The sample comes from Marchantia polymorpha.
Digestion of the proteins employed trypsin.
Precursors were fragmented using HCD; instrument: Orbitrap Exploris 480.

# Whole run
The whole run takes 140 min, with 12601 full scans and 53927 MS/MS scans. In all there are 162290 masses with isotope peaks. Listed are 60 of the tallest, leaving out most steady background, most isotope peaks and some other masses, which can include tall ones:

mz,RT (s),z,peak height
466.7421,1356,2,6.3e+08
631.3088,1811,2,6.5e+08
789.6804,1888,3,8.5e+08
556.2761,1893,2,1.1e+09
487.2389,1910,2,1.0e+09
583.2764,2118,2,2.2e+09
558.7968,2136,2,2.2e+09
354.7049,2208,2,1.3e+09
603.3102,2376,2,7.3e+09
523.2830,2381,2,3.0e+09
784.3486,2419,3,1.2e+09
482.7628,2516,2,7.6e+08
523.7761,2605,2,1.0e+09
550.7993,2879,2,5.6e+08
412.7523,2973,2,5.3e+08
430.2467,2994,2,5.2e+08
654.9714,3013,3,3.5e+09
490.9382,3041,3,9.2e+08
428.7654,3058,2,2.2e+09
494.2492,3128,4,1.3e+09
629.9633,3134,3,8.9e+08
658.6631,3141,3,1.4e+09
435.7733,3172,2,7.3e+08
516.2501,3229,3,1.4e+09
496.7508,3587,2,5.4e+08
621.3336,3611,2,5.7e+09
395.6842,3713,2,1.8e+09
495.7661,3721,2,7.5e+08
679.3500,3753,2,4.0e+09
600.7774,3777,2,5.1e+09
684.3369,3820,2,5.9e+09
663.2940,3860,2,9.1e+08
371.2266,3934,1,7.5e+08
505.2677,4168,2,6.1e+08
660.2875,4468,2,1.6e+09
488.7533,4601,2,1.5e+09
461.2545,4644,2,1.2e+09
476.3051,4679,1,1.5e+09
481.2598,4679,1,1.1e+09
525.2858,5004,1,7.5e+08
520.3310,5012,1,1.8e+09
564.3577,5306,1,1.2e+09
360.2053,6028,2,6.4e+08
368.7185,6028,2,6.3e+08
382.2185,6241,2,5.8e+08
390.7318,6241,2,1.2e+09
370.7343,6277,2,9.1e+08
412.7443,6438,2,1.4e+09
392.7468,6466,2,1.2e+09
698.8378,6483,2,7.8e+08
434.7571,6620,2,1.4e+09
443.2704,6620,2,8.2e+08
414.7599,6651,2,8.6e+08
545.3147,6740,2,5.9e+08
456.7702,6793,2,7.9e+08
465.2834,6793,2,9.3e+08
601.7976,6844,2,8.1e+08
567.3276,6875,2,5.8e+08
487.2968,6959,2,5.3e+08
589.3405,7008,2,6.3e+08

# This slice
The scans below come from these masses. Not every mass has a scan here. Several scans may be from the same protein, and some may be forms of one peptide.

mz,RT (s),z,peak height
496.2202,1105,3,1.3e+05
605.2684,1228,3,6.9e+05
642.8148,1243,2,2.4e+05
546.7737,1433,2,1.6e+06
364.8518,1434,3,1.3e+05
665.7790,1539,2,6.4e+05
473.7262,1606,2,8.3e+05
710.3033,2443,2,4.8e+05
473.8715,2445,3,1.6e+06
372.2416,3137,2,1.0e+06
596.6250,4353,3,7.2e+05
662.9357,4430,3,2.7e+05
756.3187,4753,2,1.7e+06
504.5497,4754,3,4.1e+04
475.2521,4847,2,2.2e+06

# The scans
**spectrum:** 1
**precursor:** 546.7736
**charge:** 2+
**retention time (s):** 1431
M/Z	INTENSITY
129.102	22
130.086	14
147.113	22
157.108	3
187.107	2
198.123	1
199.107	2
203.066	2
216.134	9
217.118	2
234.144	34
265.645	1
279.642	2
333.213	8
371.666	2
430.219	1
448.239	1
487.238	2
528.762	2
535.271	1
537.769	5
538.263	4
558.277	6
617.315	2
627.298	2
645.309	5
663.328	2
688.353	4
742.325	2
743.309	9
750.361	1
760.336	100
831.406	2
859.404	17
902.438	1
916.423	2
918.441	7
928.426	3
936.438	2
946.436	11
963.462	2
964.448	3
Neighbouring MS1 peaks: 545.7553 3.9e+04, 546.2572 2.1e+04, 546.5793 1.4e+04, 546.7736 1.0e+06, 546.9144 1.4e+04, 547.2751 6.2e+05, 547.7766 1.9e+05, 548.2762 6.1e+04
Ions assigned:
147.113,y1+ +K
234.144,y2+ +S
333.213,y3+ +V
448.239,y4+ +D
535.271,y5+ +S
663.328,y7+ +GA
750.361,y8+ +S
936.438,y9+ +W
430.219,b3+ +RWS
487.238,b4+ +G
558.277,b5+ +A
279.642,b5++
645.309,b6+ +S
760.336,b7+ +D
859.404,b8+ +V
946.436,b9+ +S
129.102,y1-H2O+
130.086,y1-NH3+
216.134,y2-H2O+
217.118,y2-NH3+
627.298,b6-H2O+
742.325,b7-H2O+
743.309,b7-NH3+
371.666,b7-H2O++
928.426,b9-H2O+
617.315,a6+
831.406,a8+
918.441,a9+
537.769,precursor-H2O++
538.263,precursor-NH3++
187.107,internal-VS
203.066,internal-SD
Peptide call: RWSGASDVSK - almost certain, 99%
Protein: COP1-interacting protein 7 (AXG93_3544s1010, A0A176VPS5)

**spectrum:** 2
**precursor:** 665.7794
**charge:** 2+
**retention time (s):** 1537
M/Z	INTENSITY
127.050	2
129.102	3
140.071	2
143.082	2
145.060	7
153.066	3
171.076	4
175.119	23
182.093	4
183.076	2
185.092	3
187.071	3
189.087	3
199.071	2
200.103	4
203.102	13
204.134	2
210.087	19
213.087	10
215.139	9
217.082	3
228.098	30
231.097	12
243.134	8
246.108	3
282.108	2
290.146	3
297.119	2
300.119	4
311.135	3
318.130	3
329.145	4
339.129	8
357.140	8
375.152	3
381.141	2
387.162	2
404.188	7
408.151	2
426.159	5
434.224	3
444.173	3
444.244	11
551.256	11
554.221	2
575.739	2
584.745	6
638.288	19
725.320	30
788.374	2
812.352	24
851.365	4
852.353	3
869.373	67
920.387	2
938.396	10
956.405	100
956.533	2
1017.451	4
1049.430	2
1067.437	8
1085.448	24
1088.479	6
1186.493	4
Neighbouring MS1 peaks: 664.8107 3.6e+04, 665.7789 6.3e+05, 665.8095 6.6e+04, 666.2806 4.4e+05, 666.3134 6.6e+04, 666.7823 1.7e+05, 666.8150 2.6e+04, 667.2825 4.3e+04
Ions assigned:
175.119,y1+ +R
290.146,y2+ +D
404.188,y3+ +N
551.256,y4+ +F
638.288,y5+ +S
725.320,y6+ +S
812.352,y7+ +S
869.373,y8+ +G
956.405,y9+ +S
1085.448,y10+ +E
1186.493,y11+ +T
145.060,b2+ +GS
246.108,b3+ +T
375.152,b4+ +E
387.162,y3-NH3+
851.365,y8-H2O+
852.353,y8-NH3+
938.396,y9-H2O+
1067.437,y10-H2O+
584.745,y11-H2O++
127.050,b2-H2O+
228.098,b3-H2O+
357.140,b4-H2O+
444.173,b5-H2O+
171.076,internal-ST-H2O
189.087,internal-ST
199.071,internal-ES-H2O
203.102,internal-TE-CO
213.087,internal-TE-H2O
217.082,internal-ES
231.097,internal-TE
300.119,internal-STE-H2O
318.130,internal-STE
Peptide call: GSTESGSSSFNDR - almost certain, 99%
Protein: COP1-interacting protein 7 (AXG93_3544s1010, A0A176VPS5)

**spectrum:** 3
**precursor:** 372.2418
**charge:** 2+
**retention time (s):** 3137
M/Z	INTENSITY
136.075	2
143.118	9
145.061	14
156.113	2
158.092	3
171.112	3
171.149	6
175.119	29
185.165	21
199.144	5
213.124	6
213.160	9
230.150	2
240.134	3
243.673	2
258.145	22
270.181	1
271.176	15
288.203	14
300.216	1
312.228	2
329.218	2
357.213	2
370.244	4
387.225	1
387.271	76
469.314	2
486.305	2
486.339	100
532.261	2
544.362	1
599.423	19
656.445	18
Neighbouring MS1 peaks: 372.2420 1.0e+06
Ions assigned:
175.119,y1+ +R
288.203,y2+ +I
387.271,y3+ +V
486.339,y4+ +V
243.673,y4++
599.423,y5+ +L
300.216,y5++
656.445,y6+ +G
145.061,b2+ +SG
258.145,b3+ +L
357.213,b4+ +V
158.092,y1-NH3+
271.176,y2-NH3+
370.244,y3-NH3+
469.314,y4-NH3+
240.134,b3-H2O+
230.150,a3+
329.218,a4+
143.118,internal-GL-CO
171.112,internal-GL
171.149,internal-VV-CO
185.165,internal-LV-CO
199.144,internal-VV
213.160,internal-LV
270.181,internal-GLV
312.228,internal-LVV
Peptide call: SGLVVIR - almost certain, 99%
Protein: COP1-interacting protein 7 (AXG93_3544s1010, A0A176VPS5)

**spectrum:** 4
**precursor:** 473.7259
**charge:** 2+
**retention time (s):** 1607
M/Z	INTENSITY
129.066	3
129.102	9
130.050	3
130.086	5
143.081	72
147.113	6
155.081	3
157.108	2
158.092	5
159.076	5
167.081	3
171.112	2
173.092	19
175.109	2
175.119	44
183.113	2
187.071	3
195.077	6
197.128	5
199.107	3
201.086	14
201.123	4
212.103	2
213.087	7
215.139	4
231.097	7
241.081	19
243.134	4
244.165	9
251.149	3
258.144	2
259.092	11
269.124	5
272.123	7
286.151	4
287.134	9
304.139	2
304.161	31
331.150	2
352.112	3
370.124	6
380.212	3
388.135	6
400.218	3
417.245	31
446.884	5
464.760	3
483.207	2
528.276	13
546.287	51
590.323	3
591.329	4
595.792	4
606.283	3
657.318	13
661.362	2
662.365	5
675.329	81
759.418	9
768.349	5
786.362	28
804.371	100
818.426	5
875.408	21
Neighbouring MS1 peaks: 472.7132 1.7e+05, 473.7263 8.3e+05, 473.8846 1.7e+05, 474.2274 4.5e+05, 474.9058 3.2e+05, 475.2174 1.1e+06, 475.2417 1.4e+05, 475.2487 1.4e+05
Ions assigned:
175.119,y1+ +R
304.161,y2+ +E
417.245,y3+ +I
546.287,y4+ +E
675.329,y5+ +E
804.371,y6+ +E
875.408,y7+ +A
143.081,b2+ +AA
272.123,b3+ +E
157.108,y1-H2O+
158.092,y1-NH3+
286.151,y2-H2O+
287.134,y2-NH3+
400.218,y3-NH3+
528.276,y4-H2O+
657.318,y5-H2O+
786.362,y6-H2O+
173.092,internal-AE-CO
201.086,internal-AE
215.139,internal-EI-CO
231.097,internal-EE-CO
241.081,internal-EE-H2O
243.134,internal-EI
259.092,internal-EE
370.124,internal-EEE-H2O
388.135,internal-EEE
Peptide call: AAEEEIER - almost certain, 99%
Protein: COP1-interacting protein 7 (AXG93_3544s1010, A0A176VPS5)

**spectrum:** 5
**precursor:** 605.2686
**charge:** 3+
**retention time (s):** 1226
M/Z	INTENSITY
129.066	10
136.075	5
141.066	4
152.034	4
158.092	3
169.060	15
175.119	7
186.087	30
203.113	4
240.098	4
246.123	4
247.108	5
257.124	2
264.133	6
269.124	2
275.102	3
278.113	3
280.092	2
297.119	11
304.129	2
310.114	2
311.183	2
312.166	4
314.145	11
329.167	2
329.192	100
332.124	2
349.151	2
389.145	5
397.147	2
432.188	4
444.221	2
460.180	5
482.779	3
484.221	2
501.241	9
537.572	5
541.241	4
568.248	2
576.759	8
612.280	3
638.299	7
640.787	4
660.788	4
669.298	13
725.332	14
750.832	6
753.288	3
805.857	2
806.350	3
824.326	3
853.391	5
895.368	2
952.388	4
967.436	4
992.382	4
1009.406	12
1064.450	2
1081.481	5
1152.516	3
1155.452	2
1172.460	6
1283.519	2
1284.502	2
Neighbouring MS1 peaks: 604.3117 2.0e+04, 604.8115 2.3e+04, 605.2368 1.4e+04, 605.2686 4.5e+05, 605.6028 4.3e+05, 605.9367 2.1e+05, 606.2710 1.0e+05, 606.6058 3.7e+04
Ions assigned:
175.119,y1+ +R
329.192,y3+ +PG
444.221,y4+ +D
501.241,y5+ +G
638.299,y6+ +H
725.332,y7+ +S
853.391,y8+ +Q
967.436,y9+ +N
484.221,y9++
1081.481,y10+ +N
541.241,y10++
1152.516,y11+ +A
576.759,y11++
612.280,y12++ +A
640.787,y13++ +G
669.298,y14++ +G
750.832,y15++ +Y
186.087,b2+ +GQ
314.145,b3+ +Q
311.183,y3-H2O+
312.166,y3-NH3+
1064.450,y10-NH3+
568.248,y11-NH3++
660.788,y14-NH3++
805.857,y16-H2O++
806.350,y16-NH3++
169.060,b2-NH3+
297.119,b3-NH3+
460.180,b4-NH3+
158.092,a2+
129.066,internal-GA
257.124,internal-QQ
278.113,internal-YGG
310.114,internal-HGD
349.151,internal-QYG
397.147,internal-SHGD
136.075,imm. Y
Peptide call: GQQYGGAANNQSHGDPGR - almost certain, 99%
Protein: COP1-interacting protein 7 (AXG93_3544s1010, A0A176VPS5)

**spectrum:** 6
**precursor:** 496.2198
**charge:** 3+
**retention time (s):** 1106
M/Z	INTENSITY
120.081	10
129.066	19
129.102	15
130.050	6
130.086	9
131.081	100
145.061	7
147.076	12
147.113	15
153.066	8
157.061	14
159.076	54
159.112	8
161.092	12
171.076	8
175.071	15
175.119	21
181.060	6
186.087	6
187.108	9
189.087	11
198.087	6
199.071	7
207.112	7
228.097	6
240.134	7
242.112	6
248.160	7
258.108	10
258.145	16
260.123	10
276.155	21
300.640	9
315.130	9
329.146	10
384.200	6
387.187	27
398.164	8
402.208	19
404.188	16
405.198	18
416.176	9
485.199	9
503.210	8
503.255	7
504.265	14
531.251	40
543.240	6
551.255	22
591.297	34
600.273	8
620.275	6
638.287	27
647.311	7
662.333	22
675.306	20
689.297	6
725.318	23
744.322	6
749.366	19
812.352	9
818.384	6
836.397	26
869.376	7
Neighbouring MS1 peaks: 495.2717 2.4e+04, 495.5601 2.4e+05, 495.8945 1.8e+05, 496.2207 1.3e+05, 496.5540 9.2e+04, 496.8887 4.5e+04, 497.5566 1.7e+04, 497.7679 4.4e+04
Relative to scan 2, this peptide measures about 156.09 Da heavier. Recurring here: scan 2's y1+, y3+, y4+, y5+, y6+, y7+ and y8+. Shifted by that mass: scan 2's b3+ to 402.208 (b4+ here), b4+ to 531.251 (b5+ here).
Ions assigned:
175.119,y1+ +R
404.188,y3+ +ND
551.255,y4+ +F
638.287,y5+ +S
725.318,y6+ +S
812.352,y7+ +S
869.376,y8+ +G
402.208,b4+
531.251,b5+ +E
675.306,b7+ +SG
620.275,y5-H2O+
398.164,y7-NH3++
384.200,b4-H2O+
600.273,b6-H2O+
300.640,b6-H2O++
329.146,b7-H2O++
744.322,b8-H2O+
416.176,b9-H2O++
503.255,a5+
647.311,a7+
120.081,imm. F
Peptide call: RGSTESGSSSFNDR - almost certain, 99%
Protein: COP1-interacting protein 7 (AXG93_3544s1010, A0A176VPS5)

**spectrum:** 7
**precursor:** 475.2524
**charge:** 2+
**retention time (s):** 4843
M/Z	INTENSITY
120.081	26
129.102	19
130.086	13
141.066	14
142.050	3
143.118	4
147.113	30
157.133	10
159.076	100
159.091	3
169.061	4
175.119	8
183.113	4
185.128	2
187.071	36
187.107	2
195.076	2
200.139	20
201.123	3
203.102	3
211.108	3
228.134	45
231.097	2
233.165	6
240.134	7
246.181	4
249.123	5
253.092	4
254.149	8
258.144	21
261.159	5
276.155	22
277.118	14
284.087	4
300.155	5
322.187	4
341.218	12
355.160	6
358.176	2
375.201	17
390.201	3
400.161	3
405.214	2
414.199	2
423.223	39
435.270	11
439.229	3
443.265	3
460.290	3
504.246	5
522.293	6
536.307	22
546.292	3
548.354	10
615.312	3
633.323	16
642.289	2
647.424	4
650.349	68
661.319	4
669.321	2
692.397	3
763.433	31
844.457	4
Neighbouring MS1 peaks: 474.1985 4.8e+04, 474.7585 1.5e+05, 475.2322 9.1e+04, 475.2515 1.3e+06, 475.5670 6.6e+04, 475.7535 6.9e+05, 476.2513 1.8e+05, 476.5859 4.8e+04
Ions assigned:
147.113,y1+ +K
276.155,y2+ +E
423.223,y3+ +F
536.307,y4+ +L
650.349,y5+ +N
763.433,y6+ +I
187.071,b2+ +DA
300.155,b3+ +I
414.199,b4+ +N
129.102,y1-H2O+
130.086,y1-NH3+
258.144,y2-H2O+
405.214,y3-H2O+
633.323,y5-NH3+
169.061,b2-H2O+
159.076,a2+
157.133,internal-AI-CO
185.128,internal-AI
200.139,internal-IN-CO
228.134,internal-IN
233.165,internal-LF-CO
249.123,internal-FE-CO
261.159,internal-LF
277.118,internal-FE
341.218,internal-INL
375.201,internal-NLF
390.201,internal-LFE
504.246,internal-NLFE
120.081,imm. F
Peptide call: DAINLFEK - almost certain, 99%
Protein: COP1-interacting protein 7 (AXG93_3544s1010, A0A176VPS5)

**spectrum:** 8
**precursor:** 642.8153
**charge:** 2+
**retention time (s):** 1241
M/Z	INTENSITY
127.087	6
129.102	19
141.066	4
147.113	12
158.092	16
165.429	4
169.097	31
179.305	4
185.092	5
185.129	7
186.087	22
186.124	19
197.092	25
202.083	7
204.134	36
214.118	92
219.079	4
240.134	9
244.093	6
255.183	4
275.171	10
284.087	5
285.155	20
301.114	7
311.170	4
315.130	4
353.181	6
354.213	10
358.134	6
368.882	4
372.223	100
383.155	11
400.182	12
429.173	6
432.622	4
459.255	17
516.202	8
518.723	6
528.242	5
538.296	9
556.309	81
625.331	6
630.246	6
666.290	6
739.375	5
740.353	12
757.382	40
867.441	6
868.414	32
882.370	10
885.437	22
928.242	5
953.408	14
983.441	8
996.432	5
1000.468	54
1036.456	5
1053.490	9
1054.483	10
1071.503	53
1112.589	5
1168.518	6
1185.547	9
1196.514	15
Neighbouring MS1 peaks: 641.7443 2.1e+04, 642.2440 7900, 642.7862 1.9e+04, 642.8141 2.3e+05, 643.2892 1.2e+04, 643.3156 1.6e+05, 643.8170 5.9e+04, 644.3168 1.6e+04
Ions assigned:
147.113,y1+ +K
204.134,y2+ +G
275.171,y3+ +A
372.223,y4+ +P
459.255,y5+ +S
556.309,y6+ +P
757.382,y8+ +NS
885.437,y9+ +Q
1000.468,y10+ +D
1071.503,y11+ +A
1185.547,y12+ +N
214.118,b2+ +VN
285.155,b3+ +A
400.182,b4+ +D
528.242,b5+ +Q
129.102,y1-H2O+
354.213,y4-H2O+
538.296,y6-H2O+
625.331,y7-H2O+
739.375,y8-H2O+
740.353,y8-NH3+
868.414,y9-NH3+
983.441,y10-NH3+
1053.490,y11-H2O+
1054.483,y11-NH3+
1168.518,y12-NH3+
197.092,b2-NH3+
383.155,b4-NH3+
186.124,a2+
158.092,internal-NA-CO
169.097,internal-PA
185.092,internal-SP
186.087,internal-NA
202.083,internal-NS
244.093,internal-DQ
301.114,internal-NAD
315.130,internal-ADQ
353.181,internal-PSPA
358.134,internal-DQN
429.173,internal-NADQ
Peptide call: VNADQNSPSPAGK - highly likely, 90%
Protein: COP1-interacting protein 7 (AXG93_3544s1010, A0A176VPS5)

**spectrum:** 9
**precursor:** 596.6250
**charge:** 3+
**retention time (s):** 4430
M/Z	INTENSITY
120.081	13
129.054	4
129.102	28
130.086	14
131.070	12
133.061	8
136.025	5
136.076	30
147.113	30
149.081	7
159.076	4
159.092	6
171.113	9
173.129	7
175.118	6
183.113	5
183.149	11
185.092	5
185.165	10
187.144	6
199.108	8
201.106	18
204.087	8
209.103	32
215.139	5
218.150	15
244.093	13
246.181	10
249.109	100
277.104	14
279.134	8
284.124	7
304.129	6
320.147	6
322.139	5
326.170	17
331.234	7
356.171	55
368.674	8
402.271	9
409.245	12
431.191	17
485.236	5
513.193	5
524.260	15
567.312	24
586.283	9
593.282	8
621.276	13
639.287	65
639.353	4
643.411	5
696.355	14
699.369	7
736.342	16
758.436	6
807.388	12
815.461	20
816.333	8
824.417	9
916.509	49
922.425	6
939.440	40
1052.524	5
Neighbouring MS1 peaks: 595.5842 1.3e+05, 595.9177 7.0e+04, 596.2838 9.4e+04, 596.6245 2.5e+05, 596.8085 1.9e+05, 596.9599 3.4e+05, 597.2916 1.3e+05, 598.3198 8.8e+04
Ions assigned:
147.113,y1+ +K
246.181,y2+ +V
409.245,y3+ +Y
567.312,y5+ +GT
696.355,y6+ +E
824.417,y7+ +Q
939.440,y8+ +D
1052.524,y9+ +L
209.103,b2+ +AH
356.171,b3+ +F
524.260,b5+ +PA
639.287,b6+ +D
320.147,b6++
736.342,b7+ +P
368.674,b7++
129.102,y1-H2O+
130.086,y1-NH3+
807.388,y7-NH3+
621.276,b6-H2O+
159.076,internal-GT
244.093,internal-DQ
284.124,internal-PAD
304.129,internal-GTY-H2O
322.139,internal-GTY
326.170,internal-DPL
431.191,internal-FPAD
120.081,imm. F
136.076,imm. Y
Peptide call: AHFPADPLDQEGTYVK - almost certain, 99%
Protein: COP1-interacting protein 7 (AXG93_3544s1010, A0A176VPS5)

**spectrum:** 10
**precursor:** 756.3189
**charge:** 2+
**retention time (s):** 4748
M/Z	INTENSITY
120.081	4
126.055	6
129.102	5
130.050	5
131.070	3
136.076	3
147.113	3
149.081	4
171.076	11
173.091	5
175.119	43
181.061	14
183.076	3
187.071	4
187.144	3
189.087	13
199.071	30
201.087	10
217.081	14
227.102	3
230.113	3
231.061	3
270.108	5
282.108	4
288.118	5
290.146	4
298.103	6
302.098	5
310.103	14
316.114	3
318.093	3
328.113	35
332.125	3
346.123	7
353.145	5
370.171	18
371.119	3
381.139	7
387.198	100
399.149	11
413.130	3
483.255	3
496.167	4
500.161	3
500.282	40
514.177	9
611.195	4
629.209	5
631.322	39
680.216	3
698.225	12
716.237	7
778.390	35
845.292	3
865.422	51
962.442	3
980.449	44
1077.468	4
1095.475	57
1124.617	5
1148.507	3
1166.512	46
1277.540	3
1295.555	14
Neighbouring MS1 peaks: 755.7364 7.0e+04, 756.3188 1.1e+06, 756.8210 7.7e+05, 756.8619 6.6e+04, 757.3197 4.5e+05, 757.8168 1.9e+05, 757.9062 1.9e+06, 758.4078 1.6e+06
Ions assigned:
175.119,y1+ +R
290.146,y2+ +D
387.198,y3+ +P
500.282,y4+ +L
631.322,y5+ +M
778.390,y6+ +F
865.422,y7+ +S
980.449,y8+ +D
1095.475,y9+ +D
1166.512,y10+ +A
1295.555,y11+ +E
217.081,b2+ +ES
346.123,b3+ +E
370.171,y3-NH3+
483.255,y4-NH3+
962.442,y8-H2O+
1077.468,y9-H2O+
1148.507,y10-H2O+
1277.540,y11-H2O+
199.071,b2-H2O+
328.113,b3-H2O+
399.149,b4-H2O+
514.177,b5-H2O+
629.209,b6-H2O+
716.237,b7-H2O+
189.087,a2+
173.091,internal-EA-CO
183.076,internal-EA-H2O
187.071,internal-AD
201.087,internal-EA
231.061,internal-DD
270.108,internal-SEA-H2O
288.118,internal-SEA
298.103,internal-EAD-H2O
302.098,internal-ADD
316.114,internal-EAD
318.093,internal-DDS
120.081,imm. F
Peptide call: ESEADDSFMLPDR - almost certain, 99%
Protein: COP1-interacting protein 7 (AXG93_3544s1010, A0A176VPS5)

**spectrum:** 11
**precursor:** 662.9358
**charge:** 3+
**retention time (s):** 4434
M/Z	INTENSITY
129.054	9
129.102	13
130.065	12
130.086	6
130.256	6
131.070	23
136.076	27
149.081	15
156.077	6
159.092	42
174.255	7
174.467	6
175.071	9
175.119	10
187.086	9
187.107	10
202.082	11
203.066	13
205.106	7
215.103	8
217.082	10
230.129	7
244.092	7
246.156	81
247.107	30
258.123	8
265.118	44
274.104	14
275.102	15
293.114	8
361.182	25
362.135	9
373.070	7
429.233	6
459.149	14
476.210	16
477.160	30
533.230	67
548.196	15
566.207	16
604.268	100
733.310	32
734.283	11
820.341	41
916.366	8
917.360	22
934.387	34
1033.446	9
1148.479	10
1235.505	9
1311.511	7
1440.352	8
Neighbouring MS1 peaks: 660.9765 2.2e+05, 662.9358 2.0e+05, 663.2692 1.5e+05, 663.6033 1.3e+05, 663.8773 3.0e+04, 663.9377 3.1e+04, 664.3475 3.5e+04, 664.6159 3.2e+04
Ions assigned:
175.119,y1+ +R
246.156,y2+ +A
361.182,y3+ +D
476.210,y4+ +D
533.230,y5+ +G
604.268,y6+ +A
733.310,y7+ +E
820.341,y8+ +S
934.387,y9+ +N
1033.446,y10+ +V
1148.479,y11+ +D
1235.505,y12+ +S
293.114,b2+ +EY
566.207,b5+ +SDA
916.366,y9-H2O+
917.360,y9-NH3+
275.102,b2-H2O+
362.135,b3-H2O+
477.160,b4-H2O+
548.196,b5-H2O+
734.283,b6-H2O+
265.118,a2+
175.071,internal-SD-CO
187.107,internal-DV-CO
202.082,internal-NS
203.066,internal-SD
215.103,internal-DV
217.082,internal-SE
230.129,internal-AW-CO
244.092,internal-AGD
258.123,internal-AW
274.104,internal-SDA
136.076,imm. Y
159.092,imm. W
Peptide call: EYSDAWSDVNSEAGDDAR - almost certain, 99%
Protein: COP1-interacting protein 7 (AXG93_3544s1010, A0A176VPS5)

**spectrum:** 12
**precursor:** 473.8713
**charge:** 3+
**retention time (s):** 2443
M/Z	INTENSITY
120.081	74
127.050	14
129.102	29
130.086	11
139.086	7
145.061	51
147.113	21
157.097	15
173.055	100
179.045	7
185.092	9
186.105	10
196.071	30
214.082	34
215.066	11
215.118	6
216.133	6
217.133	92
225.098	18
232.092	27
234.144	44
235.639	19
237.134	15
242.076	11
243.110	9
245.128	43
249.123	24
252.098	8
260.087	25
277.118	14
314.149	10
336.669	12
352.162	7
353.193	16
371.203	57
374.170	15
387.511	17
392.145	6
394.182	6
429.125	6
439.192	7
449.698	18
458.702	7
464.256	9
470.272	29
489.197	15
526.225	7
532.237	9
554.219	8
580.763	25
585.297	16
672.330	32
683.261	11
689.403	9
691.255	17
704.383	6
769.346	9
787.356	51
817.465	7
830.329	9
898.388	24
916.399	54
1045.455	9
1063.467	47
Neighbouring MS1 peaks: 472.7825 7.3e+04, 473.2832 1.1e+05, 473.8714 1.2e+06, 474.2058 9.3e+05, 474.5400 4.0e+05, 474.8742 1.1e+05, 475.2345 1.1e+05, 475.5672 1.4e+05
Ions assigned:
147.113,y1+ +K
234.144,y2+ +S
371.203,y3+ +H
186.105,y3++
470.272,y4+ +V
235.639,y4++
585.297,y5+ +D
672.330,y6+ +S
336.669,y6++
787.356,y7+ +D
394.182,y7++
916.399,y8+ +E
458.702,y8++
1063.467,y9+ +F
532.237,y9++
580.763,y10++ +P
387.511,y10+++
173.055,b2+ +DG
260.087,b3+ +S
129.102,y1-H2O+
130.086,y1-NH3+
216.133,y2-H2O+
353.193,y3-H2O+
769.346,y7-H2O+
898.388,y8-H2O+
449.698,y8-H2O++
1045.455,y9-H2O+
242.076,b3-H2O+
145.061,a2+
232.092,a3+
157.097,internal-SP-CO
185.092,internal-SP
217.133,internal-PF-CO
225.098,internal-HS
237.134,internal-VH
245.128,internal-PF
249.123,internal-FE-CO
277.118,internal-FE
352.162,internal-DVH
374.170,internal-PFE
392.145,internal-FED
439.192,internal-SDVH
489.197,internal-PFED
691.255,internal-PFEDSD
120.081,imm. F
Peptide call: DGSPFEDSDVHSK - almost certain, 99%
Protein: COP1-interacting protein 7 (AXG93_3544s1010, A0A176VPS5)

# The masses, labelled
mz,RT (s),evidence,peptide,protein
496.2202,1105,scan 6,RGSTESGSSSFNDR,COP1-interacting protein 7 (A0A176VPS5)
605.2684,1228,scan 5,GQQYGGAANNQSHGDPGR,COP1-interacting protein 7 (A0A176VPS5)
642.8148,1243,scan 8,VNADQNSPSPAGK,COP1-interacting protein 7 (A0A176VPS5)
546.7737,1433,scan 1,RWSGASDVSK,COP1-interacting protein 7 (A0A176VPS5)
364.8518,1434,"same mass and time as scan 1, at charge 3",RWSGASDVSK,COP1-interacting protein 7 (A0A176VPS5)
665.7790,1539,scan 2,GSTESGSSSFNDR,COP1-interacting protein 7 (A0A176VPS5)
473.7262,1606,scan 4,AAEEEIER,COP1-interacting protein 7 (A0A176VPS5)
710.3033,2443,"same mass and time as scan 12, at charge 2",DGSPFEDSDVHSK,COP1-interacting protein 7 (A0A176VPS5)
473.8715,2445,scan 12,DGSPFEDSDVHSK,COP1-interacting protein 7 (A0A176VPS5)
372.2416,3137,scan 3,SGLVVIR,COP1-interacting protein 7 (A0A176VPS5)
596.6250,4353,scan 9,AHFPADPLDQEGTYVK,COP1-interacting protein 7 (A0A176VPS5)
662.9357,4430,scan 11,EYSDAWSDVNSEAGDDAR,COP1-interacting protein 7 (A0A176VPS5)
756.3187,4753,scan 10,ESEADDSFMLPDR,COP1-interacting protein 7 (A0A176VPS5)
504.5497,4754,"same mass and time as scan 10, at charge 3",ESEADDSFMLPDR,COP1-interacting protein 7 (A0A176VPS5)
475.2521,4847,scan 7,DAINLFEK,COP1-interacting protein 7 (A0A176VPS5)

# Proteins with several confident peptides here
- Scans 1, 2, 3, 4, 5, 6, 7, 8, 9, 10, 11 and 12: 12 peptides of COP1-interacting protein 7 (AXG93_3544s1010, A0A176VPS5). These scans cover residues 97-104, 325-342, 580-597, 690-702, 743-749, 799-806, 826-839, 842-851, 860-872 and 989-1017 of its 1965 residues.